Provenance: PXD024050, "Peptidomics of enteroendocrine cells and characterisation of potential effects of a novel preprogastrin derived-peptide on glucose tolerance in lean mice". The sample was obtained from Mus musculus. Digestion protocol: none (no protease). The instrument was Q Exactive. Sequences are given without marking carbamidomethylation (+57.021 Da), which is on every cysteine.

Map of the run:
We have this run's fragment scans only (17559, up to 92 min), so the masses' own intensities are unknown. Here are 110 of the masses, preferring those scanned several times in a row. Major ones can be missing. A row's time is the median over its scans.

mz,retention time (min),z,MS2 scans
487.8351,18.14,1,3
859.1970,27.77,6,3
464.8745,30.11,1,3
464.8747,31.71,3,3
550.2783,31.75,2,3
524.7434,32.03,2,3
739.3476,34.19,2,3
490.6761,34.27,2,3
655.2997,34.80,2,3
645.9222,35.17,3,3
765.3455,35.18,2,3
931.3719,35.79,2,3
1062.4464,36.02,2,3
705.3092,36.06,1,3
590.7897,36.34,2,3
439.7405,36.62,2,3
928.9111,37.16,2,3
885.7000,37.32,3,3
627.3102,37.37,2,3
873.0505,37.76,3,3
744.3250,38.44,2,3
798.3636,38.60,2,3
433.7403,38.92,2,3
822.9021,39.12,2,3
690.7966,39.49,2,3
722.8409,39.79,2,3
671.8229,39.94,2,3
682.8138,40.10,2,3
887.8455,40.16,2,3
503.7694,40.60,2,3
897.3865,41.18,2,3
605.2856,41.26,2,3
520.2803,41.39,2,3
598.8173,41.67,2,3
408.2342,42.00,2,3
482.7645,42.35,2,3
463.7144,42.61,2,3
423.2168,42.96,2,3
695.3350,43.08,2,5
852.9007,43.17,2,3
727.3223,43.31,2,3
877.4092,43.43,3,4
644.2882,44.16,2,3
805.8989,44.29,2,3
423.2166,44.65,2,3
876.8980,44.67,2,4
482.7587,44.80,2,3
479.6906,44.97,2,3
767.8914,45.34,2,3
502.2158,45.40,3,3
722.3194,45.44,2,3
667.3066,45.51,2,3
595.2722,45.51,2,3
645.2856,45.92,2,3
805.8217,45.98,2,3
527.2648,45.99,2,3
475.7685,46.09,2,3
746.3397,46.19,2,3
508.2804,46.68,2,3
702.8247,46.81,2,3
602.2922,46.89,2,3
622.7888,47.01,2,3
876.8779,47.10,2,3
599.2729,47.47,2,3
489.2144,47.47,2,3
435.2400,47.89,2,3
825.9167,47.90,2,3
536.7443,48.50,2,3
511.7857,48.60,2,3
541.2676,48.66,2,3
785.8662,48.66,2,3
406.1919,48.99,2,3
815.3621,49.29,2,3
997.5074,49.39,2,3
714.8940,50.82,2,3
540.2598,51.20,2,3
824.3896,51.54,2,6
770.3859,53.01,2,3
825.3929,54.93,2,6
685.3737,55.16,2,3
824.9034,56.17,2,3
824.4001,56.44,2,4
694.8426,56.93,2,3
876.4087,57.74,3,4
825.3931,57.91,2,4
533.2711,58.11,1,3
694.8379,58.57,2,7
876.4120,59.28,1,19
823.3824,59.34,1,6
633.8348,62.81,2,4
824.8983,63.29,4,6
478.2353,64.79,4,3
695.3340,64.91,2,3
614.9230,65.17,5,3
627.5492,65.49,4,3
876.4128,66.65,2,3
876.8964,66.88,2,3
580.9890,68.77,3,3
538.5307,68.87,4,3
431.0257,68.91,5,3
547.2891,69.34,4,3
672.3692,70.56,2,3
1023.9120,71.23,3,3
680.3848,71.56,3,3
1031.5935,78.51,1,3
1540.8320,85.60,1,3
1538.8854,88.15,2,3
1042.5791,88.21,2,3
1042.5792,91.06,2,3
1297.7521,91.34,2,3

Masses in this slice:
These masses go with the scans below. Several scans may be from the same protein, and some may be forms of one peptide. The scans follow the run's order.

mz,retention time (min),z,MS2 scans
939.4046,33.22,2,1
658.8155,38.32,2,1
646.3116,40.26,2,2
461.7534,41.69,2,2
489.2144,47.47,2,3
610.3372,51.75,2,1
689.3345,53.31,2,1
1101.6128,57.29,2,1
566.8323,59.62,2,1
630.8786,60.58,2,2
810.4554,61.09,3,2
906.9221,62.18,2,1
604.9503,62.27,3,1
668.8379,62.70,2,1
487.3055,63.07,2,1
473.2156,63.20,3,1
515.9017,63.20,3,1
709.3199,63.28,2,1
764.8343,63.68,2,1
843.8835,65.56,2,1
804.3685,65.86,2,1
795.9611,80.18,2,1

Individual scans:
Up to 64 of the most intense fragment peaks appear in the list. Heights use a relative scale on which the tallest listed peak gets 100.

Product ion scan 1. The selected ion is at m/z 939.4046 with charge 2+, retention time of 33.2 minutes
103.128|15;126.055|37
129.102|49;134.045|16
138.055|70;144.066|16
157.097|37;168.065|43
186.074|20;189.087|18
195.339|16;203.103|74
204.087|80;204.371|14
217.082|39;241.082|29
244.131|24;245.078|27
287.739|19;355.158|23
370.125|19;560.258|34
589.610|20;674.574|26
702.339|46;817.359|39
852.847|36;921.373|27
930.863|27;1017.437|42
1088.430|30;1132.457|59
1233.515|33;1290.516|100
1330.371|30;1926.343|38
Match: GVSESQGTDAEDLRDDPS
Est. probability: 90%
Ions assigned:
103.128|15 "?";126.055|37 "?"
129.102|49 "a2";134.045|16 "?"
138.055|70 "?";144.066|16 "?"
157.097|37 "b2";168.065|43 "?"
186.074|20 "?";189.087|18 "?"
195.339|16 "?";203.103|74 "y2"
204.087|80 "?";204.371|14 "?"
217.082|39 "?";241.082|29 "?"
244.131|24 "b3";245.078|27 "?"
287.739|19 "?";355.158|23 "b4-H2O"
370.125|19 "?";560.258|34 "?"
589.610|20 "?";674.574|26 "?"
702.339|46 "y6";817.359|39 "y7"
852.847|36 "y16-NH3^2";921.373|27 "?"
930.863|27 "?";1017.437|42 "y9"
1088.430|30 "?";1132.457|59 "y10"
1233.515|33 "y11";1290.516|100 "y12"
1330.371|30 "?";1926.343|38 "?"

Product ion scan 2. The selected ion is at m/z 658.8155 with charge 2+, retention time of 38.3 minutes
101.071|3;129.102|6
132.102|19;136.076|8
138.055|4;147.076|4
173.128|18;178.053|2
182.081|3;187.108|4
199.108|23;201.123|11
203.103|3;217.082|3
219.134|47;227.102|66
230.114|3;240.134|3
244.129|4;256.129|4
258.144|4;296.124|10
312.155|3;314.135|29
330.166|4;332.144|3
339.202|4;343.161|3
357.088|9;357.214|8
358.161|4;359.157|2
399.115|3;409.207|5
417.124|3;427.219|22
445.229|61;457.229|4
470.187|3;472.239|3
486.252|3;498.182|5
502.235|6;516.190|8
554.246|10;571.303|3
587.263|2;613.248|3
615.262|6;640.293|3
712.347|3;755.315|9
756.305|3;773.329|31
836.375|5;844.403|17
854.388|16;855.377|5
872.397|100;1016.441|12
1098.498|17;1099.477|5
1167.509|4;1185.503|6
Match: KEVEGDDVPESI
Est. probability: 99%
Ions assigned:
101.071|3 "?";129.102|6 "?"
132.102|19 "y1";136.076|8 "?"
138.055|4 "?";147.076|4 "?"
173.128|18 "?";178.053|2 "?"
182.081|3 "?";187.108|4 "?"
199.108|23 "int PE-CO";201.123|11 "y2-H2O"
203.103|3 "?";217.082|3 "int ES"
219.134|47 "y2";227.102|66 "int PE"
230.114|3 "?";240.134|3 "b2-H2O"
244.129|4 "?";256.129|4 "?"
258.144|4 "b2";296.124|10 "int PES-H2O"
312.155|3 "int DVP";314.135|29 "int PES"
330.166|4 "y3-H2O";332.144|3 "?"
339.202|4 "b3-H2O";343.161|3 "?"
357.088|9 "?";357.214|8 "b3"
358.161|4 "int EVE";359.157|2 "?"
399.115|3 "?";409.207|5 "?"
417.124|3 "int EGDD";427.219|22 "y4-H2O"
445.229|61 "y4";457.229|4 "?"
470.187|3 "?";472.239|3 "?"
486.252|3 "b4";498.182|5 "?"
502.235|6 "?";516.190|8 "?"
554.246|10 "?";571.303|3 "?"
587.263|2 "?";613.248|3 "?"
615.262|6 "?";640.293|3 "b6-H2O"
712.347|3 "?";755.315|9 "b7-H2O"
756.305|3 "b7-NH3";773.329|31 "b7"
836.375|5 "?";844.403|17 "a8"
854.388|16 "b8-H2O";855.377|5 "b8-NH3"
872.397|100 "b8";1016.441|12 "?"
1098.498|17 "b10";1099.477|5 "?"
1167.509|4 "b11-H2O";1185.503|6 "?"

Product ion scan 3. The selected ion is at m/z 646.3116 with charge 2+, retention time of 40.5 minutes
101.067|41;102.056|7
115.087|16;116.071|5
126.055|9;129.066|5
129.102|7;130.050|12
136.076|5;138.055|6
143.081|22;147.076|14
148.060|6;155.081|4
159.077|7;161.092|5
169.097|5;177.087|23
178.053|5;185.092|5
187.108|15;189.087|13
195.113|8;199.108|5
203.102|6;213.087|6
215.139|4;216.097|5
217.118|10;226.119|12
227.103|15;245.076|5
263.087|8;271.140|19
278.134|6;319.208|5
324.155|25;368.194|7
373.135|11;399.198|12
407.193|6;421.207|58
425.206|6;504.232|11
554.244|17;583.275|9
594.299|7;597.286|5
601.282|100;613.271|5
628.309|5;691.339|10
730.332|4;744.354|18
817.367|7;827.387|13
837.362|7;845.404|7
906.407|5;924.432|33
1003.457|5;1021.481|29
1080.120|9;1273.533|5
Match: AAQPPPEPPETSA
Est. probability: 99%
Ions assigned:
101.067|41 "?";102.056|7 "immonium E"
115.087|16 "a2";116.071|5 "?"
126.055|9 "?";129.066|5 "?"
129.102|7 "?";130.050|12 "?"
136.076|5 "?";138.055|6 "?"
143.081|22 "b2";147.076|14 "?"
148.060|6 "?";155.081|4 "?"
159.077|7 "y2-H2O";161.092|5 "int TS-CO"
169.097|5 "?";177.087|23 "y2"
178.053|5 "?";185.092|5 "?"
187.108|15 "?";189.087|13 "int TS"
195.113|8 "int PP";199.108|5 "int PE-CO"
203.102|6 "?";213.087|6 "?"
215.139|4 "?";216.097|5 "?"
217.118|10 "?";226.119|12 "int QP"
227.103|15 "int PE";245.076|5 "?"
263.087|8 "?";271.140|19 "b3"
278.134|6 "y3";319.208|5 "?"
324.155|25 "int PPE";368.194|7 "b4"
373.135|11 "?";399.198|12 "?"
407.193|6 "?";421.207|58 "int PPPE"
425.206|6 "int PPET";504.232|11 "y5"
554.244|17 "?";583.275|9 "y6-H2O"
594.299|7 "?";597.286|5 "?"
601.282|100 "y6";613.271|5 "?"
628.309|5 "?";691.339|10 "b7"
730.332|4 "y7";744.354|18 "?"
817.367|7 "?";827.387|13 "?"
837.362|7 "?";845.404|7 "?"
906.407|5 "?";924.432|33 "y9"
1003.457|5 "?";1021.481|29 "y10"
1080.120|9 "?";1273.533|5 "?"

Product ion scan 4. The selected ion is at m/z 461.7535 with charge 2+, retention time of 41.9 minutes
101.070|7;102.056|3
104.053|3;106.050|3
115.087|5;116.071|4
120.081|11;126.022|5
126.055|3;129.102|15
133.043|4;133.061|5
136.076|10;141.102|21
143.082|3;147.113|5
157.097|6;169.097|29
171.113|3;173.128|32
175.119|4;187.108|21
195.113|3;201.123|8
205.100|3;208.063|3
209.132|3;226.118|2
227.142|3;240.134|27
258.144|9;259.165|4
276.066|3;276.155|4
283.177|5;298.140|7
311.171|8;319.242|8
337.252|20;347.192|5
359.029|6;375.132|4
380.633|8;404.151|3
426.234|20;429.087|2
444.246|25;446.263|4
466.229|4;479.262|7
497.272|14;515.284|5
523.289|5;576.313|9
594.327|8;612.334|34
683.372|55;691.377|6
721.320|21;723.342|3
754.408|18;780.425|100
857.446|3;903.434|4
Match: APAAPAPAEK
Est. probability: 85%
Other candidates: APAAAPPAEK (10%)
Ions assigned (best match):
101.070|7 "?";102.056|3 "immonium E"
104.053|3 "?";106.050|3 "?"
115.087|5 "int AA-CO";116.071|4 "?"
120.081|11 "?";126.022|5 "?"
126.055|3 "?";129.102|15 "y1-H2O"
133.043|4 "?";133.061|5 "?"
136.076|10 "?";141.102|21 "a2"
143.082|3 "int AA";147.113|5 "y1"
157.097|6 "?";169.097|29 "b2"
171.113|3 "?";173.128|32 "?"
175.119|4 "?";187.108|21 "?"
195.113|3 "?";201.123|8 "?"
205.100|3 "?";208.063|3 "?"
209.132|3 "?";226.118|2 "?"
227.142|3 "?";240.134|27 "b3"
258.144|9 "y5^2";259.165|4 "?"
276.066|3 "?";276.155|4 "y2"
283.177|5 "a4";298.140|7 "int PAE"
311.171|8 "b4";319.242|8 "?"
337.252|20 "?";347.192|5 "y3"
359.029|6 "?";375.132|4 "?"
380.633|8 "?";404.151|3 "?"
426.234|20 "y9^2";429.087|2 "?"
444.246|25 "y4";446.263|4 "?"
466.229|4 "int PAPAE";479.262|7 "b6"
497.272|14 "y5-H2O";515.284|5 "y5"
523.289|5 "?";576.313|9 "b7"
594.327|8 "y6-H2O";612.334|34 "y6"
683.372|55 "y7";691.377|6 "?"
721.320|21 "?";723.342|3 "?"
754.408|18 "y8";780.425|100 "?"
857.446|3 "?";903.434|4 "?"

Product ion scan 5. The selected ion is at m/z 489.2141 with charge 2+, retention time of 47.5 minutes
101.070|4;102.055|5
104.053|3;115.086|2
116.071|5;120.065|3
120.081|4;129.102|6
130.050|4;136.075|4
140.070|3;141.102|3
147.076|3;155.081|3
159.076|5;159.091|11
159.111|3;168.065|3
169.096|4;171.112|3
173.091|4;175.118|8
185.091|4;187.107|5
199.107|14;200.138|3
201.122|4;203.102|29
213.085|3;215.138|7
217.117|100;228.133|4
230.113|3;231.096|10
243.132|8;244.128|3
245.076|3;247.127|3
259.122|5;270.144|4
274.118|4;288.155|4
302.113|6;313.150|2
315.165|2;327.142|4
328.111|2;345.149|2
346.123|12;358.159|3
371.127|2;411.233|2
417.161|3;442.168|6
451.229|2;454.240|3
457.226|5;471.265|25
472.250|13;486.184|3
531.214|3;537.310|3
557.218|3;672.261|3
Match: TEDWSAAPT
Est. probability: 80%
Ions assigned:
101.070|4 "?";102.055|5 "y1-H2O"
104.053|3 "?";115.086|2 "?"
116.071|5 "?";120.065|3 "y1"
120.081|4 "?";129.102|6 "?"
130.050|4 "?";136.075|4 "?"
140.070|3 "?";141.102|3 "int AP-CO"
147.076|3 "?";155.081|3 "?"
159.076|5 "int SA";159.091|11 "immonium W"
159.111|3 "?";168.065|3 "?"
169.096|4 "int AP";171.112|3 "?"
173.091|4 "?";175.118|8 "?"
185.091|4 "?";187.107|5 "?"
199.107|14 "y2-H2O";200.138|3 "?"
201.122|4 "?";203.102|29 "a2"
213.085|3 "b2-H2O";215.138|7 "?"
217.117|100 "y2";228.133|4 "?"
230.113|3 "int SAA";231.096|10 "b2"
243.132|8 "?";244.128|3 "?"
245.076|3 "int ED";247.127|3 "?"
259.122|5 "?";270.144|4 "y3-H2O"
274.118|4 "int WS";288.155|4 "y3"
302.113|6 "int DW";313.150|2 "?"
315.165|2 "?";327.142|4 "?"
328.111|2 "b3-H2O";345.149|2 "?"
346.123|12 "b3";358.159|3 "?"
371.127|2 "?";411.233|2 "?"
417.161|3 "?";442.168|6 "?"
451.229|2 "?";454.240|3 "?"
457.226|5 "?";471.265|25 "?"
472.250|13 "?";486.184|3 "?"
531.214|3 "?";537.310|3 "?"
557.218|3 "?";672.261|3 "b6-H2O"

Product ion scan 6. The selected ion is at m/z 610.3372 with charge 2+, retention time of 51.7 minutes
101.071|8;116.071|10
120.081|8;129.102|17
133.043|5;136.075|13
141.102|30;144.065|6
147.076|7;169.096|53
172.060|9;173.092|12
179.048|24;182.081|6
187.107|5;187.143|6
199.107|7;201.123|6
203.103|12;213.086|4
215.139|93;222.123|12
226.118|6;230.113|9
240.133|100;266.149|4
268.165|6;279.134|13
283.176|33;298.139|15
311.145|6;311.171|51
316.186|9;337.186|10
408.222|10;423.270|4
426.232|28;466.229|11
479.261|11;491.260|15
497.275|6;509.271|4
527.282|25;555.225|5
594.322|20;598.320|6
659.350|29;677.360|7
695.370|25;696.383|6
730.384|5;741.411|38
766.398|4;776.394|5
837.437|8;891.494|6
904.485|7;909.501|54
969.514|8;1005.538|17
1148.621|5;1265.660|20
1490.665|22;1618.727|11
Compared with scan 4, this peptide measures about 297.17 Da heavier. Recurring here: scan 4's b2, b3, b4 and b6. Moved by the same mass: that scan's y4 to 741.411 (y7 here), y6 to 909.501 (y9 here).
Match: APAAPAPAEKTPV
Est. probability: 99%
Ions assigned:
101.071|8 "?";116.071|10 "?"
120.081|8 "?";129.102|17 "?"
133.043|5 "?";136.075|13 "?"
141.102|30 "a2";144.065|6 "?"
147.076|7 "?";169.096|53 "b2"
172.060|9 "?";173.092|12 "?"
179.048|24 "?";182.081|6 "?"
187.107|5 "?";187.143|6 "?"
199.107|7 "int TP";201.123|6 "?"
203.103|12 "?";213.086|4 "?"
215.139|93 "y2";222.123|12 "b3-H2O"
226.118|6 "?";230.113|9 "?"
240.133|100 "b3";266.149|4 "int PAP"
268.165|6 "?";279.134|13 "?"
283.176|33 "a4";298.139|15 "int PAE"
311.145|6 "?";311.171|51 "b4"
316.186|9 "y3";337.186|10 "int PAAP"
408.222|10 "b5";423.270|4 "?"
426.232|28 "int PAEK";466.229|11 "int PAPAE"
479.261|11 "b6";491.260|15 "?"
497.275|6 "?";509.271|4 "?"
527.282|25 "int PAEKT";555.225|5 "?"
594.322|20 "int PAPAEK";598.320|6 "?"
659.350|29 "?";677.360|7 "?"
695.370|25 "?";696.383|6 "?"
730.384|5 "?";741.411|38 "y7"
766.398|4 "?";776.394|5 "b9"
837.437|8 "?";891.494|6 "y9-H2O"
904.485|7 "b10";909.501|54 "y9"
969.514|8 "?";1005.538|17 "b11"
1148.621|5 "y12";1265.660|20 "?"
1490.665|22 "?";1618.727|11 "?"

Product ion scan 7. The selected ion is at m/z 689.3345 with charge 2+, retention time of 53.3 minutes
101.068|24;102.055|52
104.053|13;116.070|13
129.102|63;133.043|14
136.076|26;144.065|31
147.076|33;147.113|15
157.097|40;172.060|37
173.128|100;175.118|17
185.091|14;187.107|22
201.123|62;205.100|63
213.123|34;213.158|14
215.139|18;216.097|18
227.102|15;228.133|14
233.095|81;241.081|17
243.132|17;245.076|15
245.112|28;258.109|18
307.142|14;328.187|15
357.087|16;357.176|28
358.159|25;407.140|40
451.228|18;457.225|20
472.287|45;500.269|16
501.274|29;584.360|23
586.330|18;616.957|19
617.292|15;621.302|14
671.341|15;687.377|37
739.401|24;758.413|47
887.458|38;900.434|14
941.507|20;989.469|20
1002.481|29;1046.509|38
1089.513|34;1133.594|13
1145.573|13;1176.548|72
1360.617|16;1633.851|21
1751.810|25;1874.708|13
Match: TMVSQQEKGIEGA
Est. probability: 70%
Ions assigned:
101.068|24 "?";102.055|52 "immonium E"
104.053|13 "immonium M";116.070|13 "?"
129.102|63 "?";133.043|14 "?"
136.076|26 "?";144.065|31 "?"
147.076|33 "y2";147.113|15 "?"
157.097|40 "?";172.060|37 "?"
173.128|100 "?";175.118|17 "?"
185.091|14 "?";187.107|22 "?"
201.123|62 "?";205.100|63 "a2"
213.123|34 "?";213.158|14 "?"
215.139|18 "?";216.097|18 "?"
227.102|15 "?";228.133|14 "?"
233.095|81 "b2";241.081|17 "?"
243.132|17 "?";245.076|15 "?"
245.112|28 "?";258.109|18 "y3-H2O"
307.142|14 "?";328.187|15 "?"
357.087|16 "?";357.176|28 "?"
358.159|25 "?";407.140|40 "?"
451.228|18 "?";457.225|20 "?"
472.287|45 "?";500.269|16 "?"
501.274|29 "?";584.360|23 "?"
586.330|18 "?";616.957|19 "?"
617.292|15 "?";621.302|14 "?"
671.341|15 "?";687.377|37 "?"
739.401|24 "?";758.413|47 "?"
887.458|38 "?";900.434|14 "?"
941.507|20 "?";989.469|20 "b9"
1002.481|29 "?";1046.509|38 "y10"
1089.513|34 "?";1133.594|13 "?"
1145.573|13 "y11";1176.548|72 "?"
1360.617|16 "?";1633.851|21 "?"
1751.810|25 "?";1874.708|13 "?"

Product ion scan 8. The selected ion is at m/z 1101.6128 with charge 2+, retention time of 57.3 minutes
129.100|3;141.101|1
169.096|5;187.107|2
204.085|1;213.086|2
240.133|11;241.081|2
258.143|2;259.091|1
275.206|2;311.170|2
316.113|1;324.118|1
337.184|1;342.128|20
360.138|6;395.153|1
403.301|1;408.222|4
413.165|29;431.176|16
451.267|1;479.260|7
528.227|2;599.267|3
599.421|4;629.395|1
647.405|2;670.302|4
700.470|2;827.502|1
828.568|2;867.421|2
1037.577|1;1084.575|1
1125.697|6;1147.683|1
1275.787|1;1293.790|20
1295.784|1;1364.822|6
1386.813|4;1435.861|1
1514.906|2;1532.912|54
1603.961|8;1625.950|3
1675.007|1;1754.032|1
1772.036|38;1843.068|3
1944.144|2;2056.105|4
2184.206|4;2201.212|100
Match: [+42.0106]-SETAPAAPAAPAPAEKTPVKKK
Est. probability: 99%
Ions assigned:
129.100|3 "?";141.101|1 "int AP-CO"
169.096|5 "int AP";187.107|2 "?"
204.085|1 "?";213.086|2 "?"
240.133|11 "int APA";241.081|2 "b2-H2O"
258.143|2 "int EK";259.091|1 "b2"
275.206|2 "y2";311.170|2 "int APAA"
316.113|1 "?";324.118|1 "?"
337.184|1 "int PAAP";342.128|20 "b3-H2O"
360.138|6 "b3";395.153|1 "?"
403.301|1 "y3";408.222|4 "int PAAPA"
413.165|29 "b4-H2O";431.176|16 "b4"
451.267|1 "?";479.260|7 "int PAAPAA"
528.227|2 "b5";599.267|3 "b6"
599.421|4 "y5";629.395|1 "?"
647.405|2 "y12^2";670.302|4 "b7"
700.470|2 "y6";827.502|1 "?"
828.568|2 "y7";867.421|2 "?"
1037.577|1 "?";1084.575|1 "?"
1125.697|6 "y10";1147.683|1 "?"
1275.787|1 "y12-H2O";1293.790|20 "y12"
1295.784|1 "?";1364.822|6 "y13"
1386.813|4 "?";1435.861|1 "y14"
1514.906|2 "y15-H2O";1532.912|54 "y15"
1603.961|8 "y16";1625.950|3 "?"
1675.007|1 "y17";1754.032|1 "y18-H2O"
1772.036|38 "y18";1843.068|3 "y19"
1944.144|2 "y20";2056.105|4 "b21"
2184.206|4 "?";2201.212|100 "?"

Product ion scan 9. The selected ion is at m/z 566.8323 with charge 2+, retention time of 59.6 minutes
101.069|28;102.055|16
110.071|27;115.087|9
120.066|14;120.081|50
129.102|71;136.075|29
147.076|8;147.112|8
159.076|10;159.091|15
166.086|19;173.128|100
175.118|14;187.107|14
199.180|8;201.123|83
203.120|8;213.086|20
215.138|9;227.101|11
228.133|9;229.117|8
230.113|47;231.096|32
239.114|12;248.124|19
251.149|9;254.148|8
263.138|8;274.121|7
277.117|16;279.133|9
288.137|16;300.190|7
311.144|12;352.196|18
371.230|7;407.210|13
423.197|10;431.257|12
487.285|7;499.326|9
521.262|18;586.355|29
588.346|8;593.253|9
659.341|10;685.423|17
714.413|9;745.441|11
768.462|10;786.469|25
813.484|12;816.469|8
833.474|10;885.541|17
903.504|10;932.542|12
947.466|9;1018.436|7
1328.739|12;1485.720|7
Match: SLVSKGTLVQT
Est. probability: 90%
Ions assigned:
101.069|28 "?";102.055|16 "y1-H2O"
110.071|27 "?";115.087|9 "?"
120.066|14 "y1";120.081|50 "?"
129.102|71 "?";136.075|29 "?"
147.076|8 "?";147.112|8 "?"
159.076|10 "?";159.091|15 "?"
166.086|19 "?";173.128|100 "a2"
175.118|14 "?";187.107|14 "?"
199.180|8 "?";201.123|83 "b2"
203.120|8 "?";213.086|20 "?"
215.138|9 "?";227.101|11 "?"
228.133|9 "?";229.117|8 "?"
230.113|47 "y2-H2O";231.096|32 "y2-NH3"
239.114|12 "?";248.124|19 "y2"
251.149|9 "?";254.148|8 "?"
263.138|8 "?";274.121|7 "?"
277.117|16 "?";279.133|9 "?"
288.137|16 "?";300.190|7 "b3"
311.144|12 "?";352.196|18 "?"
371.230|7 "int GTLV";407.210|13 "?"
423.197|10 "?";431.257|12 "?"
487.285|7 "?";499.326|9 "?"
521.262|18 "?";586.355|29 "?"
588.346|8 "?";593.253|9 "?"
659.341|10 "?";685.423|17 "?"
714.413|9 "?";745.441|11 "?"
768.462|10 "b8-H2O";786.469|25 "b8"
813.484|12 "?";816.469|8 "?"
833.474|10 "y8";885.541|17 "b9"
903.504|10 "?";932.542|12 "y9"
947.466|9 "?";1018.436|7 "?"
1328.739|12 "?";1485.720|7 "?"

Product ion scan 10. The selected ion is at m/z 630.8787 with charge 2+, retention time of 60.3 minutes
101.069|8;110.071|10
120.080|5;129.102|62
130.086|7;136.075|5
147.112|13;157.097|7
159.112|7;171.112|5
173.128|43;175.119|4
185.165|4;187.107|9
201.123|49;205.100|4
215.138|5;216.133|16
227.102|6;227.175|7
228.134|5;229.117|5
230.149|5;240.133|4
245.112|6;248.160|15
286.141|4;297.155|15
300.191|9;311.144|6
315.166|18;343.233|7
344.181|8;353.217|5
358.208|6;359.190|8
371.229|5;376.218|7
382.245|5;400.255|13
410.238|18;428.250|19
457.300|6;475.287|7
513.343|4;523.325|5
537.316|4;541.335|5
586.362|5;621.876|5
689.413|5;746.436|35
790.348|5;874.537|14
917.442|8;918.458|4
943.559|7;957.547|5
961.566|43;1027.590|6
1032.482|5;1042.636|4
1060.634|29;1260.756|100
Compared with scan 9, this peptide measures about 128.09 Da heavier. Shared peaks include that scan's b2 and b3. Shifted by that mass: that scan's y1 to 248.160 (y2 here), y2 to 376.218 (y3 here), y8 to 961.566 (y9 here), y9 to 1060.634 (y10 here).
Match: SLVSKGTLVQTK
Est. probability: 99%
Ions assigned:
101.069|8 "immonium Q";110.071|10 "?"
120.080|5 "?";129.102|62 "y1-H2O"
130.086|7 "y1-NH3";136.075|5 "?"
147.112|13 "y1";157.097|7 "?"
159.112|7 "?";171.112|5 "?"
173.128|43 "a2";175.119|4 "?"
185.165|4 "?";187.107|9 "?"
201.123|49 "b2";205.100|4 "?"
215.138|5 "?";216.133|16 "?"
227.102|6 "?";227.175|7 "?"
228.134|5 "?";229.117|5 "?"
230.149|5 "y2-H2O";240.133|4 "?"
245.112|6 "?";248.160|15 "y2"
286.141|4 "?";297.155|15 "?"
300.191|9 "b3";311.144|6 "?"
315.166|18 "?";343.233|7 "?"
344.181|8 "?";353.217|5 "?"
358.208|6 "y3-H2O";359.190|8 "y3-NH3"
371.229|5 "int GTLV";376.218|7 "y3"
382.245|5 "?";400.255|13 "int KGTL"
410.238|18 "?";428.250|19 "?"
457.300|6 "?";475.287|7 "y4"
513.343|4 "?";523.325|5 "?"
537.316|4 "?";541.335|5 "?"
586.362|5 "?";621.876|5 "precursor-H2O^2"
689.413|5 "y6";746.436|35 "y7"
790.348|5 "?";874.537|14 "y8"
917.442|8 "?";918.458|4 "?"
943.559|7 "y9-H2O";957.547|5 "?"
961.566|43 "y9";1027.590|6 "?"
1032.482|5 "?";1042.636|4 "?"
1060.634|29 "y10";1260.756|100 "precursor"

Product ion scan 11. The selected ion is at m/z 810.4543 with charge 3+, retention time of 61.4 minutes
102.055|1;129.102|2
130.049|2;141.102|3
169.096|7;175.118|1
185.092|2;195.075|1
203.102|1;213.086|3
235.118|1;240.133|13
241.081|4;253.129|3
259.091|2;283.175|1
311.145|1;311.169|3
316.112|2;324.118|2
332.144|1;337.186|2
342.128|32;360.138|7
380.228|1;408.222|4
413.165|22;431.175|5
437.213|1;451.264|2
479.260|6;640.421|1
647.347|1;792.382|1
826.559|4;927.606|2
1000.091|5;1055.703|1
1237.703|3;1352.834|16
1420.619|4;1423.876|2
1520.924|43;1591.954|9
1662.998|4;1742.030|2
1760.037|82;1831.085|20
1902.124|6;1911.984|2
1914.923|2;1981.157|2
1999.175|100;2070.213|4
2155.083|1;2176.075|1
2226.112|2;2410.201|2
Compared with scan 8, the neutral mass is about 227.13 Da heavier. Shared peaks include that scan's b2, b3 and b4. Moved by the same mass: scan 8's y5 to 826.559 (y7 here), y6 to 927.606 (y8 here), y7 to 1055.703 (y9 here), y10 to 1352.834 (y12 here), y12 to 1520.924 (y14 here).
Match: [+42.0106]-SETAPAAPAAPAPAEKTPVKKKAR
Est. probability: 99%
Ions assigned:
102.055|1 "a1";129.102|2 "?"
130.049|2 "b1";141.102|3 "int AP-CO"
169.096|7 "int AP";175.118|1 "y1"
185.092|2 "?";195.075|1 "?"
203.102|1 "?";213.086|3 "?"
235.118|1 "?";240.133|13 "int APA"
241.081|4 "b2-H2O";253.129|3 "?"
259.091|2 "b2";283.175|1 "?"
311.145|1 "?";311.169|3 "int APAA"
316.112|2 "?";324.118|2 "?"
332.144|1 "a3";337.186|2 "int PAAP"
342.128|32 "b3-H2O";360.138|7 "b3"
380.228|1 "?";408.222|4 "int PAAPA"
413.165|22 "b4-H2O";431.175|5 "b4"
437.213|1 "?";451.264|2 "?"
479.260|6 "int PAAPAA";640.421|1 "?"
647.347|1 "?";792.382|1 "?"
826.559|4 "y7";927.606|2 "y8"
1000.091|5 "y20^2";1055.703|1 "y9"
1237.703|3 "?";1352.834|16 "y12"
1420.619|4 "?";1423.876|2 "y13"
1520.924|43 "y14";1591.954|9 "y15"
1662.998|4 "y16";1742.030|2 "y17-H2O"
1760.037|82 "y17";1831.085|20 "y18"
1902.124|6 "y19";1911.984|2 "?"
1914.923|2 "?";1981.157|2 "y20-H2O"
1999.175|100 "y20";2070.213|4 "y21"
2155.083|1 "?";2176.075|1 "?"
2226.112|2 "?";2410.201|2 "?"

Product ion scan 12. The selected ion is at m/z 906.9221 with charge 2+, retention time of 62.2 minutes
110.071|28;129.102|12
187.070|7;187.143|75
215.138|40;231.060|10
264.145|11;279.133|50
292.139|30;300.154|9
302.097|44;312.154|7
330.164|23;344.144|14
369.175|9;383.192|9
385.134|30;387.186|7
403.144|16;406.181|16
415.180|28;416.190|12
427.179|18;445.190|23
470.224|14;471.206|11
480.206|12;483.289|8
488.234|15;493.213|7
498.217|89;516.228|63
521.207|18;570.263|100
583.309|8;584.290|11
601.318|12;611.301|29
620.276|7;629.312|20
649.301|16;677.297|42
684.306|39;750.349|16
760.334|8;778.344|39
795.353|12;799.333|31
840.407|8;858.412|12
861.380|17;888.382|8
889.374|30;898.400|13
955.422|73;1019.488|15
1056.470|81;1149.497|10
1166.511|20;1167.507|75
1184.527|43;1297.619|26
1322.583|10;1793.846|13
Match: TLDDAIQTGVDNPGHPY
Est. probability: 99%
Ions assigned:
110.071|28 "immonium H";129.102|12 "?"
187.070|7 "int DA";187.143|75 "a2"
215.138|40 "b2";231.060|10 "int DD"
264.145|11 "?";279.133|50 "y2"
292.139|30 "int PGH";300.154|9 "int DAI"
302.097|44 "int DDA";312.154|7 "b3-H2O"
330.164|23 "b3";344.144|14 "int LDD"
369.175|9 "?";383.192|9 "?"
385.134|30 "?";387.186|7 "?"
403.144|16 "?";406.181|16 "int NPGH"
415.180|28 "int LDDA";416.190|12 "y3"
427.179|18 "b4-H2O";445.190|23 "b4"
470.224|14 "?";471.206|11 "?"
480.206|12 "?";483.289|8 "?"
488.234|15 "a5";493.213|7 "?"
498.217|89 "b5-H2O";516.228|63 "b5"
521.207|18 "?";570.263|100 "y5"
583.309|8 "?";584.290|11 "?"
601.318|12 "a6";611.301|29 "b6-H2O"
620.276|7 "?";629.312|20 "b6"
649.301|16 "?";677.297|42 "?"
684.306|39 "y6";750.349|16 "?"
760.334|8 "?";778.344|39 "?"
795.353|12 "?";799.333|31 "y7"
840.407|8 "b8-H2O";858.412|12 "b8"
861.380|17 "?";888.382|8 "?"
889.374|30 "?";898.400|13 "y8"
955.422|73 "y9";1019.488|15 "?"
1056.470|81 "y10";1149.497|10 "?"
1166.511|20 "y11-H2O";1167.507|75 "y11-NH3"
1184.527|43 "y11";1297.619|26 "y12"
1322.583|10 "?";1793.846|13 "?"

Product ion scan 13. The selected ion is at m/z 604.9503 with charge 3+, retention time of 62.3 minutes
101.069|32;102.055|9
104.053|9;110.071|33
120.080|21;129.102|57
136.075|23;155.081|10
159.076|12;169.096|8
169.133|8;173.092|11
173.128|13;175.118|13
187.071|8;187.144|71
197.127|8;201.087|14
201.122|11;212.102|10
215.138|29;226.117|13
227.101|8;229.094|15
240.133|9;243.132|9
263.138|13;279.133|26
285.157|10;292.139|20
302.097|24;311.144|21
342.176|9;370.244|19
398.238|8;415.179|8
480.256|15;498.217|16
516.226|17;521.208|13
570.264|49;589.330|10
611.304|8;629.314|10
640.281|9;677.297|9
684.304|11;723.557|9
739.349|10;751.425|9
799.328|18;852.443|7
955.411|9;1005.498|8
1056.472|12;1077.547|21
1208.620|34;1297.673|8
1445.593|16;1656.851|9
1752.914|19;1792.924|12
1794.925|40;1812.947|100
Same neutral mass as scan 12, in a different charge state and at about the same time. The peaks in common include scan 12's b5, b6, y2, y5, y6, y7, y9 and y10.
Match: TLDDAIQTGVDNPGHPY
Est. probability: 99%
Ions assigned:
101.069|32 "immonium Q";102.055|9 "?"
104.053|9 "?";110.071|33 "immonium H"
120.080|21 "?";129.102|57 "?"
136.075|23 "immonium Y";155.081|10 "?"
159.076|12 "?";169.096|8 "?"
169.133|8 "?";173.092|11 "?"
173.128|13 "?";175.118|13 "?"
187.071|8 "?";187.144|71 "a2"
197.127|8 "b2-H2O";201.087|14 "?"
201.122|11 "?";212.102|10 "?"
215.138|29 "b2";226.117|13 "?"
227.101|8 "?";229.094|15 "?"
240.133|9 "?";243.132|9 "?"
263.138|13 "?";279.133|26 "y2"
285.157|10 "?";292.139|20 "int PGH"
302.097|24 "int DDA";311.144|21 "?"
342.176|9 "?";370.244|19 "?"
398.238|8 "?";415.179|8 "int LDDA"
480.256|15 "?";498.217|16 "b5-H2O"
516.226|17 "b5";521.208|13 "?"
570.264|49 "y5";589.330|10 "?"
611.304|8 "b6-H2O";629.314|10 "b6"
640.281|9 "?";677.297|9 "?"
684.304|11 "y6";723.557|9 "?"
739.349|10 "b7-H2O";751.425|9 "?"
799.328|18 "y7";852.443|7 "?"
955.411|9 "y9";1005.498|8 "?"
1056.472|12 "y10";1077.547|21 "?"
1208.620|34 "?";1297.673|8 "?"
1445.593|16 "?";1656.851|9 "?"
1752.914|19 "?";1792.924|12 "?"
1794.925|40 "?";1812.947|100 "?"

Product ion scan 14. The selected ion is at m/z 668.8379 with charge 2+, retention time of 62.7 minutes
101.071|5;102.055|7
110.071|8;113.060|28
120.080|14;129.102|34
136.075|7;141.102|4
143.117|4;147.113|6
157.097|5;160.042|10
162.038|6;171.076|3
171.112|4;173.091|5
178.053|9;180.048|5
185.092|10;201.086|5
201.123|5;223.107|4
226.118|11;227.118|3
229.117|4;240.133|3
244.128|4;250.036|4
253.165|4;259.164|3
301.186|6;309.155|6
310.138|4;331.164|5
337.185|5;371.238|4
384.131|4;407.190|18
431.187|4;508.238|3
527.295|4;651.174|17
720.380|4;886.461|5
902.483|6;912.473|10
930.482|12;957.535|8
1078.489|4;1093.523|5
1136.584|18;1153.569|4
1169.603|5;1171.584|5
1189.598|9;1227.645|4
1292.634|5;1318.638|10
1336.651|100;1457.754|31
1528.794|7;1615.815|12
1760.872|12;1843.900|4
Match: AELRAKCTPSGF
Est. probability: 99%
Ions assigned:
101.071|5 "?";102.055|7 "immonium E"
110.071|8 "?";113.060|28 "?"
120.080|14 "immonium F";129.102|34 "?"
136.075|7 "?";141.102|4 "?"
143.117|4 "?";147.113|6 "?"
157.097|5 "?";160.042|10 "?"
162.038|6 "?";171.076|3 "?"
171.112|4 "?";173.091|5 "a2"
178.053|9 "?";180.048|5 "?"
185.092|10 "?";201.086|5 "b2"
201.123|5 "?";223.107|4 "y2"
226.118|11 "?";227.118|3 "?"
229.117|4 "?";240.133|3 "?"
244.128|4 "?";250.036|4 "?"
253.165|4 "?";259.164|3 "?"
301.186|6 "?";309.155|6 "?"
310.138|4 "y3";331.164|5 "?"
337.185|5 "?";371.238|4 "?"
384.131|4 "?";407.190|18 "y4"
431.187|4 "?";508.238|3 "y5"
527.295|4 "?";651.174|17 "?"
720.380|4 "?";886.461|5 "?"
902.483|6 "a8";912.473|10 "b8-H2O"
930.482|12 "b8";957.535|8 "?"
1078.489|4 "?";1093.523|5 "?"
1136.584|18 "y10";1153.569|4 "b11-H2O"
1169.603|5 "?";1171.584|5 "b11"
1189.598|9 "?";1227.645|4 "?"
1292.634|5 "?";1318.638|10 "?"
1336.651|100 "?";1457.754|31 "?"
1528.794|7 "?";1615.815|12 "?"
1760.872|12 "?";1843.900|4 "?"

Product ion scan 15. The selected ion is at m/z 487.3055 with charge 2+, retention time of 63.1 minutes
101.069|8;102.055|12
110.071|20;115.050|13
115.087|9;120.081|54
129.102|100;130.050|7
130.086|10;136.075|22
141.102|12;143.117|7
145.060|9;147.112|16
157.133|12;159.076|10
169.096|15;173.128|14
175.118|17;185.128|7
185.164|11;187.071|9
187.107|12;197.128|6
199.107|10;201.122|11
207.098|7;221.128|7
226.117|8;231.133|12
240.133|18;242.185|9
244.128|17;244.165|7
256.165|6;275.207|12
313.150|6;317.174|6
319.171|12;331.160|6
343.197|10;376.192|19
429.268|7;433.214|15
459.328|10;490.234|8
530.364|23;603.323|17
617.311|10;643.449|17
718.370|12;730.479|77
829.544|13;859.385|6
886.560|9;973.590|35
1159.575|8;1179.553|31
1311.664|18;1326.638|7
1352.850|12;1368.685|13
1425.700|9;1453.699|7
Match: SGVSLAALKK
Est. probability: 99%
Ions assigned:
101.069|8 "?";102.055|12 "?"
110.071|20 "?";115.050|13 "?"
115.087|9 "?";120.081|54 "?"
129.102|100 "y1-H2O";130.050|7 "?"
130.086|10 "y1-NH3";136.075|22 "?"
141.102|12 "?";143.117|7 "?"
145.060|9 "b2";147.112|16 "y1"
157.133|12 "?";159.076|10 "?"
169.096|15 "?";173.128|14 "?"
175.118|17 "?";185.128|7 "?"
185.164|11 "?";187.071|9 "?"
187.107|12 "?";197.128|6 "?"
199.107|10 "?";201.122|11 "?"
207.098|7 "?";221.128|7 "?"
226.117|8 "b3-H2O";231.133|12 "?"
240.133|18 "?";242.185|9 "?"
244.128|17 "b3";244.165|7 "?"
256.165|6 "int LAA";275.207|12 "y2"
313.150|6 "b4-H2O";317.174|6 "?"
319.171|12 "?";331.160|6 "b4"
343.197|10 "int SLAA";376.192|19 "?"
429.268|7 "?";433.214|15 "?"
459.328|10 "y4";490.234|8 "?"
530.364|23 "y5";603.323|17 "?"
617.311|10 "?";643.449|17 "y6"
718.370|12 "?";730.479|77 "y7"
829.544|13 "y8";859.385|6 "?"
886.560|9 "y9";973.590|35 "?"
1159.575|8 "?";1179.553|31 "?"
1311.664|18 "?";1326.638|7 "?"
1352.850|12 "?";1368.685|13 "?"
1425.700|9 "?";1453.699|7 "?"

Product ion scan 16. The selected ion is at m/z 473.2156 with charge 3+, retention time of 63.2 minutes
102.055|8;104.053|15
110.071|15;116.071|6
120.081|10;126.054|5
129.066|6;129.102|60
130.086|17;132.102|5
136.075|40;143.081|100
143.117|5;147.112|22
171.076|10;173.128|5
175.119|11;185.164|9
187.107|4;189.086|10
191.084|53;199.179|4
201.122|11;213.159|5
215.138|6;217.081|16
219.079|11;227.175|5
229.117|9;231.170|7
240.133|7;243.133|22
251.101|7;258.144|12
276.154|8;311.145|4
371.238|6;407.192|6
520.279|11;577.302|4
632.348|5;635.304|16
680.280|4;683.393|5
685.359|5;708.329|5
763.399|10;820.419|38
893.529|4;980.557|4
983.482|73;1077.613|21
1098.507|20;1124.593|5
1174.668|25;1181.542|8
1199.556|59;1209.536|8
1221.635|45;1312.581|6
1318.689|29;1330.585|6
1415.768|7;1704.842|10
Match: SMTDYGKDLMEK
Est. probability: 99%
Ions assigned:
102.055|8 "immonium E";104.053|15 "immonium M"
110.071|15 "?";116.071|6 "?"
120.081|10 "?";126.054|5 "?"
129.066|6 "?";129.102|60 "y1-H2O"
130.086|17 "y1-NH3";132.102|5 "?"
136.075|40 "immonium Y";143.081|100 "?"
143.117|5 "?";147.112|22 "y1"
171.076|10 "?";173.128|5 "?"
175.119|11 "?";185.164|9 "?"
187.107|4 "?";189.086|10 "int TD-CO"
191.084|53 "a2";199.179|4 "?"
201.122|11 "int DL-CO";213.159|5 "?"
215.138|6 "?";217.081|16 "int TD"
219.079|11 "b2";227.175|5 "?"
229.117|9 "int DL";231.170|7 "?"
240.133|7 "?";243.133|22 "?"
251.101|7 "?";258.144|12 "y2-H2O"
276.154|8 "y2";311.145|4 "?"
371.238|6 "?";407.192|6 "y3"
520.279|11 "y4";577.302|4 "?"
632.348|5 "?";635.304|16 "y5"
680.280|4 "?";683.393|5 "?"
685.359|5 "?";708.329|5 "?"
763.399|10 "y6";820.419|38 "y7"
893.529|4 "?";980.557|4 "?"
983.482|73 "y8";1077.613|21 "?"
1098.507|20 "y9";1124.593|5 "?"
1174.668|25 "?";1181.542|8 "y10-H2O"
1199.556|59 "y10";1209.536|8 "?"
1221.635|45 "?";1312.581|6 "y11-H2O"
1318.689|29 "?";1330.585|6 "y11"
1415.768|7 "?";1704.842|10 "?"

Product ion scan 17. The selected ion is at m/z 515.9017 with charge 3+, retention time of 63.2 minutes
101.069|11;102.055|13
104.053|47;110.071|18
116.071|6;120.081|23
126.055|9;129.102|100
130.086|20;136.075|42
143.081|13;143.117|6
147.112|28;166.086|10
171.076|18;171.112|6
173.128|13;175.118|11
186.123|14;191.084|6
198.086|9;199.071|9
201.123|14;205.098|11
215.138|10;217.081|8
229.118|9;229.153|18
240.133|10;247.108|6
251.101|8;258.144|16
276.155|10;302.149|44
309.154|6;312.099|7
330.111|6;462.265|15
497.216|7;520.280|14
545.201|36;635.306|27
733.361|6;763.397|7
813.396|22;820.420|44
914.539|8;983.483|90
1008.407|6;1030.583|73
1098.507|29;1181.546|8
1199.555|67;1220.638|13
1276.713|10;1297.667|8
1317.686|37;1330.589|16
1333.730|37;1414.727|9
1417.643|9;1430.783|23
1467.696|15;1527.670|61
Against scan 16, the neutral mass is about 128.06 Da heavier. Shared peaks include scan 16's y4, y5, y6, y7, y8, y9, y10 and y11.
Match: QSMTDYGKDLMEK
Est. probability: 99%
Ions assigned:
101.069|11 "?";102.055|13 "immonium E"
104.053|47 "immonium M";110.071|18 "?"
116.071|6 "?";120.081|23 "?"
126.055|9 "?";129.102|100 "y1-H2O"
130.086|20 "y1-NH3";136.075|42 "immonium Y"
143.081|13 "?";143.117|6 "?"
147.112|28 "y1";166.086|10 "?"
171.076|18 "?";171.112|6 "?"
173.128|13 "?";175.118|11 "?"
186.123|14 "int GK";191.084|6 "?"
198.086|9 "b2-H2O";199.071|9 "b2-NH3"
201.123|14 "int DL-CO";205.098|11 "?"
215.138|10 "?";217.081|8 "int TD"
229.118|9 "int DL";229.153|18 "?"
240.133|10 "?";247.108|6 "?"
251.101|8 "?";258.144|16 "y2-H2O"
276.155|10 "y2";302.149|44 "?"
309.154|6 "y5-H2O^2";312.099|7 "?"
330.111|6 "b3-NH3";462.265|15 "?"
497.216|7 "?";520.280|14 "y4"
545.201|36 "b5-H2O";635.306|27 "y5"
733.361|6 "?";763.397|7 "y6"
813.396|22 "?";820.420|44 "y7"
914.539|8 "?";983.483|90 "y8"
1008.407|6 "b9-H2O";1030.583|73 "?"
1098.507|29 "y9";1181.546|8 "y10-H2O"
1199.555|67 "y10";1220.638|13 "?"
1276.713|10 "?";1297.667|8 "?"
1317.686|37 "?";1330.589|16 "y11"
1333.730|37 "?";1414.727|9 "?"
1417.643|9 "y12";1430.783|23 "?"
1467.696|15 "?";1527.670|61 "?"

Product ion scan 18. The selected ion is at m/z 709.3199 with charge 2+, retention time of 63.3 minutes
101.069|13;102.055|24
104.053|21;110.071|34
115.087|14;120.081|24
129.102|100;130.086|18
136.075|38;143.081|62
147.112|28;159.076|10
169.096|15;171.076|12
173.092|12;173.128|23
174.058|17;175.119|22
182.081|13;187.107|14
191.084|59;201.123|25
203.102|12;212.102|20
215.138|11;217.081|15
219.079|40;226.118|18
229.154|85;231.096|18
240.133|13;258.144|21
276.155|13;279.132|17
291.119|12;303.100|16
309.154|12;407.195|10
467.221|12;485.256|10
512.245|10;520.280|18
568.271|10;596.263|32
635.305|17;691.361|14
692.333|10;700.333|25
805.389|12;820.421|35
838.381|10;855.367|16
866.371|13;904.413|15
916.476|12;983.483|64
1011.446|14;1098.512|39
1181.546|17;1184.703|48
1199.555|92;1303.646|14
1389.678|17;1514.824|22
Same neutral mass as scan 16, in a different charge state and at about the same time. Recurring here: scan 16's y2, y3, y4, y5, y7, y8, y9 and y10.
Match: SMTDYGKDLMEK
Est. probability: 99%
Ions assigned:
101.069|13 "?";102.055|24 "immonium E"
104.053|21 "immonium M";110.071|34 "?"
115.087|14 "?";120.081|24 "?"
129.102|100 "y1-H2O";130.086|18 "y1-NH3"
136.075|38 "immonium Y";143.081|62 "?"
147.112|28 "y1";159.076|10 "?"
169.096|15 "?";171.076|12 "?"
173.092|12 "?";173.128|23 "?"
174.058|17 "?";175.119|22 "?"
182.081|13 "?";187.107|14 "?"
191.084|59 "a2";201.123|25 "?"
203.102|12 "?";212.102|20 "?"
215.138|11 "?";217.081|15 "?"
219.079|40 "b2";226.118|18 "?"
229.154|85 "?";231.096|18 "?"
240.133|13 "?";258.144|21 "y2-H2O"
276.155|13 "y2";279.132|17 "?"
291.119|12 "?";303.100|16 "?"
309.154|12 "?";407.195|10 "y3"
467.221|12 "?";485.256|10 "?"
512.245|10 "?";520.280|18 "y4"
568.271|10 "?";596.263|32 "?"
635.305|17 "y5";691.361|14 "?"
692.333|10 "?";700.333|25 "?"
805.389|12 "?";820.421|35 "y7"
838.381|10 "?";855.367|16 "?"
866.371|13 "?";904.413|15 "?"
916.476|12 "?";983.483|64 "y8"
1011.446|14 "b9";1098.512|39 "y9"
1181.546|17 "y10-H2O";1184.703|48 "?"
1199.555|92 "y10";1303.646|14 "?"
1389.678|17 "?";1514.824|22 "?"

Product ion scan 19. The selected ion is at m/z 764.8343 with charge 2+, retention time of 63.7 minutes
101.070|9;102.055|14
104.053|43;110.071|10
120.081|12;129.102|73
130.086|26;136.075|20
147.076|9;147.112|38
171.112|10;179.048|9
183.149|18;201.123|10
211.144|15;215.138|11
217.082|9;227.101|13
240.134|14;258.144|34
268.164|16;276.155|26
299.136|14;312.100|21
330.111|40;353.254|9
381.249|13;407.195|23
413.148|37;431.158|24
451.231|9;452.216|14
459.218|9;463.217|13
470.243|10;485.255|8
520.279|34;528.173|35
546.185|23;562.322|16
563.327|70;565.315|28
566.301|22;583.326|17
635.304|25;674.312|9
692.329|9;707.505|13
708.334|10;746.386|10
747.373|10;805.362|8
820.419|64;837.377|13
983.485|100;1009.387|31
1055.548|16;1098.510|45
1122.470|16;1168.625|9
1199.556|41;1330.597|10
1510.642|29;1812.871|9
Against scan 17, the neutral mass is about 17.03 Da lighter. Recurring here: scan 17's y2, y4, y5, y7, y8, y9, y10 and y11.
Match: [-17.0265]-QSMTDYGKDLMEK
Est. probability: 99%
Ions assigned:
101.070|9 "immonium Q";102.055|14 "immonium E"
104.053|43 "immonium M";110.071|10 "?"
120.081|12 "?";129.102|73 "y1-H2O"
130.086|26 "y1-NH3";136.075|20 "immonium Y"
147.076|9 "?";147.112|38 "y1"
171.112|10 "?";179.048|9 "?"
183.149|18 "?";201.123|10 "?"
211.144|15 "?";215.138|11 "?"
217.082|9 "int TD";227.101|13 "?"
240.134|14 "?";258.144|34 "y2-H2O"
268.164|16 "?";276.155|26 "y2"
299.136|14 "?";312.100|21 "b3-H2O"
330.111|40 "b3";353.254|9 "?"
381.249|13 "?";407.195|23 "y3"
413.148|37 "b4-H2O";431.158|24 "b4"
451.231|9 "?";452.216|14 "?"
459.218|9 "?";463.217|13 "?"
470.243|10 "?";485.255|8 "?"
520.279|34 "y4";528.173|35 "b5-H2O"
546.185|23 "b5";562.322|16 "?"
563.327|70 "?";565.315|28 "?"
566.301|22 "?";583.326|17 "?"
635.304|25 "y5";674.312|9 "?"
692.329|9 "?";707.505|13 "?"
708.334|10 "?";746.386|10 "?"
747.373|10 "?";805.362|8 "?"
820.419|64 "y7";837.377|13 "?"
983.485|100 "y8";1009.387|31 "b9"
1055.548|16 "?";1098.510|45 "y9"
1122.470|16 "b10";1168.625|9 "?"
1199.556|41 "y10";1330.597|10 "y11"
1510.642|29 "?";1812.871|9 "?"

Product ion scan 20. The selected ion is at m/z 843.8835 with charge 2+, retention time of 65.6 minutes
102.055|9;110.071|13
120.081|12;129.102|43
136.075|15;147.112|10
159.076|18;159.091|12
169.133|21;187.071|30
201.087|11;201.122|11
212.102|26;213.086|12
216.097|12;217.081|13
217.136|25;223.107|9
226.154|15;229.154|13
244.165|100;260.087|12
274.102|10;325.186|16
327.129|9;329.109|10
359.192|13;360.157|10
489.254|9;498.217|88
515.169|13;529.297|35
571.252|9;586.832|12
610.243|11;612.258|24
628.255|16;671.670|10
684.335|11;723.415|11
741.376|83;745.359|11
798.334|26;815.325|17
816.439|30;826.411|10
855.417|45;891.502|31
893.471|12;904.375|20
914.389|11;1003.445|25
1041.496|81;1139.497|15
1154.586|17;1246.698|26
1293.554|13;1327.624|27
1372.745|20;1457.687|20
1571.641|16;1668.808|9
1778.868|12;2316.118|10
Match: GESDGSIWNPDGIDPK
Est. probability: 99%
Ions assigned:
102.055|9 "immonium E";110.071|13 "?"
120.081|12 "?";129.102|43 "y1-H2O"
136.075|15 "?";147.112|10 "y1"
159.076|18 "a2";159.091|12 "immonium W"
169.133|21 "?";187.071|30 "b2"
201.087|11 "?";201.122|11 "?"
212.102|26 "?";213.086|12 "?"
216.097|12 "?";217.081|13 "?"
217.136|25 "?";223.107|9 "?"
226.154|15 "y2-H2O";229.154|13 "?"
244.165|100 "y2";260.087|12 "int SDG"
274.102|10 "b3";325.186|16 "?"
327.129|9 "int NPD";329.109|10 "?"
359.192|13 "y3";360.157|10 "?"
489.254|9 "?";498.217|88 "int PDGID"
515.169|13 "b6-H2O";529.297|35 "y5"
571.252|9 "?";586.832|12 "?"
610.243|11 "?";612.258|24 "?"
628.255|16 "b7-H2O";671.670|10 "?"
684.335|11 "?";723.415|11 "?"
741.376|83 "y7";745.359|11 "?"
798.334|26 "?";815.325|17 "?"
816.439|30 "?";826.411|10 "?"
855.417|45 "y8";891.502|31 "?"
893.471|12 "?";904.375|20 "?"
914.389|11 "?";1003.445|25 "?"
1041.496|81 "y9";1139.497|15 "?"
1154.586|17 "y10";1246.698|26 "?"
1293.554|13 "?";1327.624|27 "?"
1372.745|20 "?";1457.687|20 "?"
1571.641|16 "?";1668.808|9 "?"
1778.868|12 "?";2316.118|10 "?"

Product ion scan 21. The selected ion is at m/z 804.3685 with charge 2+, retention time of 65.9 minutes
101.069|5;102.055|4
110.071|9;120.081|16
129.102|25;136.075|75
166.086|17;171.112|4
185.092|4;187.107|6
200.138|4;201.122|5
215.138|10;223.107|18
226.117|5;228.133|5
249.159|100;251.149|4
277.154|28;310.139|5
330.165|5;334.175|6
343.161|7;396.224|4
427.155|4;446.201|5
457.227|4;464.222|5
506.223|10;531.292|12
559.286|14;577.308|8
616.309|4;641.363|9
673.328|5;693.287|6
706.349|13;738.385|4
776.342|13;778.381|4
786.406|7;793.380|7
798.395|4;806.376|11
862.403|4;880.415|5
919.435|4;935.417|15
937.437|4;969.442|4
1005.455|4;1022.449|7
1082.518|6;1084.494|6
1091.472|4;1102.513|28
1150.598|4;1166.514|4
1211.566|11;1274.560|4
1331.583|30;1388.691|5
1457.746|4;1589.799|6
Match: YLGGDPTQHLESSGF
Est. probability: 99%
Ions assigned:
101.069|5 "?";102.055|4 "immonium E"
110.071|9 "immonium H";120.081|16 "immonium F"
129.102|25 "?";136.075|75 "immonium Y"
166.086|17 "y1";171.112|4 "int LG"
185.092|4 "?";187.107|6 "?"
200.138|4 "?";201.122|5 "?"
215.138|10 "?";223.107|18 "y2"
226.117|5 "?";228.133|5 "int LGG"
249.159|100 "a2";251.149|4 "int HL"
277.154|28 "b2";310.139|5 "y3"
330.165|5 "int LES";334.175|6 "b3"
343.161|7 "int LGGD";396.224|4 "?"
427.155|4 "?";446.201|5 "?"
457.227|4 "?";464.222|5 "int PTQH"
506.223|10 "b5";531.292|12 "?"
559.286|14 "?";577.308|8 "int PTQHL"
616.309|4 "?";641.363|9 "?"
673.328|5 "?";693.287|6 "?"
706.349|13 "int PTQHLE";738.385|4 "?"
776.342|13 "?";778.381|4 "?"
786.406|7 "?";793.380|7 "?"
798.395|4 "?";806.376|11 "?"
862.403|4 "?";880.415|5 "?"
919.435|4 "?";935.417|15 "?"
937.437|4 "?";969.442|4 "b9"
1005.455|4 "y9";1022.449|7 "?"
1082.518|6 "b10";1084.494|6 "y10-H2O"
1091.472|4 "?";1102.513|28 "y10"
1150.598|4 "?";1166.514|4 "?"
1211.566|11 "b11";1274.560|4 "y12"
1331.583|30 "y13";1388.691|5 "?"
1457.746|4 "?";1589.799|6 "?"

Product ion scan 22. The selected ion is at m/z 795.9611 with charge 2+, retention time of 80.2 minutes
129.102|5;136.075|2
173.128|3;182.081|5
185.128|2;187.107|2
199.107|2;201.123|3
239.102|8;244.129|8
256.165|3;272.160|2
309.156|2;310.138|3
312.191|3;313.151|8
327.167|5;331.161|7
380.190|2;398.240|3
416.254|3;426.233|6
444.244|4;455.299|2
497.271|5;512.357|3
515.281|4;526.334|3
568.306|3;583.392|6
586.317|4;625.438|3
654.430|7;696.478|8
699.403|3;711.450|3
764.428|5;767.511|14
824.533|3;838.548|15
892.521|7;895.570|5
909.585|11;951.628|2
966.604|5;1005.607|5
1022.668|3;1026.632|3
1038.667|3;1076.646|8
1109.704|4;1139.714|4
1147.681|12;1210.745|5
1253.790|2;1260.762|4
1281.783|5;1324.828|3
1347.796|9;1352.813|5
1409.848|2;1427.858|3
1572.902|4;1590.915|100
Compared with scan 15, the neutral mass is about 617.31 Da heavier. Shared peaks include scan 15's b3 and b4. Moved by the same mass: scan 15's y1 to 764.428 (y8 here), y2 to 892.521 (y9 here), y4 to 1076.646 (y11 here), y5 to 1147.681 (y12 here), y6 to 1260.762 (y13 here).
Match: SGVSLAALKKALAAAGY
Est. probability: 99%
Ions assigned:
129.102|5 "?";136.075|2 "immonium Y"
173.128|3 "?";182.081|5 "y1"
185.128|2 "?";187.107|2 "?"
199.107|2 "?";201.123|3 "?"
239.102|8 "y2";244.129|8 "b3"
256.165|3 "int LAA";272.160|2 "int SLA"
309.156|2 "?";310.138|3 "y3"
312.191|3 "?";313.151|8 "b4-H2O"
327.167|5 "?";331.161|7 "b4"
380.190|2 "?";398.240|3 "?"
416.254|3 "?";426.233|6 "b5-H2O"
444.244|4 "b5";455.299|2 "?"
497.271|5 "b6-H2O";512.357|3 "?"
515.281|4 "b6";526.334|3 "?"
568.306|3 "b7-H2O";583.392|6 "?"
586.317|4 "b7";625.438|3 "?"
654.430|7 "?";696.478|8 "?"
699.403|3 "b8";711.450|3 "?"
764.428|5 "y8";767.511|14 "?"
824.533|3 "?";838.548|15 "?"
892.521|7 "y9";895.570|5 "?"
909.585|11 "?";951.628|2 "?"
966.604|5 "?";1005.607|5 "y10"
1022.668|3 "?";1026.632|3 "b11"
1038.667|3 "?";1076.646|8 "y11"
1109.704|4 "?";1139.714|4 "b12"
1147.681|12 "y12";1210.745|5 "b13"
1253.790|2 "a14";1260.762|4 "y13"
1281.783|5 "b14";1324.828|3 "a15"
1347.796|9 "y14";1352.813|5 "b15"
1409.848|2 "b16";1427.858|3 "?"
1572.902|4 "?";1590.915|100 "precursor"

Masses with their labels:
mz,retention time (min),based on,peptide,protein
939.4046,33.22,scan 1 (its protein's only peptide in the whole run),GVSESQGTDAEDLRDDPS,Mia3 (rests on one peptide)
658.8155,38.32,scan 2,KEVEGDDVPESI,Hnrnpul2
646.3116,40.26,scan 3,AAQPPPEPPETSA,Hnrnpul2
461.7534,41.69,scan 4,APAAPAPAEK,H1-4
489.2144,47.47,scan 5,TEDWSAAPT (uncertain),"Rpsa, if the peptide is right"
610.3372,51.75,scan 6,APAAPAPAEKTPV,H1-4
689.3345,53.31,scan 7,TMVSQQEKGIEGA (uncertain),"Abcd3, if the peptide is right"
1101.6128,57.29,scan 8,[+42.0106]-SETAPAAPAAPAPAEKTPVKKK,H1-4
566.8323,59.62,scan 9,SLVSKGTLVQT,H1-4 (or a close relative)
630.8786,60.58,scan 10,SLVSKGTLVQTK,H1-4 (or a close relative)
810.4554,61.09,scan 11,[+42.0106]-SETAPAAPAAPAPAEKTPVKKKAR,H1-4
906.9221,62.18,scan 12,TLDDAIQTGVDNPGHPY,Ckb
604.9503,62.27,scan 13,TLDDAIQTGVDNPGHPY,Ckb
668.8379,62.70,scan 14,AELRAKCTPSGF,Ckb
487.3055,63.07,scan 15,SGVSLAALKK,H1-4 (or a close relative)
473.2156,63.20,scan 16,SMTDYGKDLMEK,Apoa2
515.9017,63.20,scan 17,QSMTDYGKDLMEK,Apoa2
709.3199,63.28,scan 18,SMTDYGKDLMEK,Apoa2
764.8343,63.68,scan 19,[-17.0265]-QSMTDYGKDLMEK,Apoa2
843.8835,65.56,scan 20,GESDGSIWNPDGIDPK,Glud1
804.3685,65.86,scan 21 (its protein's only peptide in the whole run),YLGGDPTQHLESSGF,Acbd5 (rests on one peptide)
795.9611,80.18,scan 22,SGVSLAALKKALAAAGY,H1-4 (or a close relative)

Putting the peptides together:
- Scans 2 and 3: 2 peptides of Heterogeneous nuclear ribonucleoprotein U-like protein 2 (Hnrnpul2, Q00PI9). These scans cover residues 106-118 and 575-586 of its 745 residues.
- Scans 4, 6, 8, 9, 10, 11, 15 and 22: 8 peptides of Histone H1.4 (H1-4, P43274). These scans cover residues 2-25, 55-71 and 86-97 of its 219 residues. 4 of the peptides could also come from a close relative.
- Scans 12, 13 and 14: 2 peptides of Creatine kinase B-type (Ckb, Q04447). These scans cover residues 40-68 of its 381 residues.
- Scans 16, 17, 18 and 19: 2 peptides of Apolipoprotein A-II (Apoa2, P09813). These scans cover residues 39-51 of its 102 residues.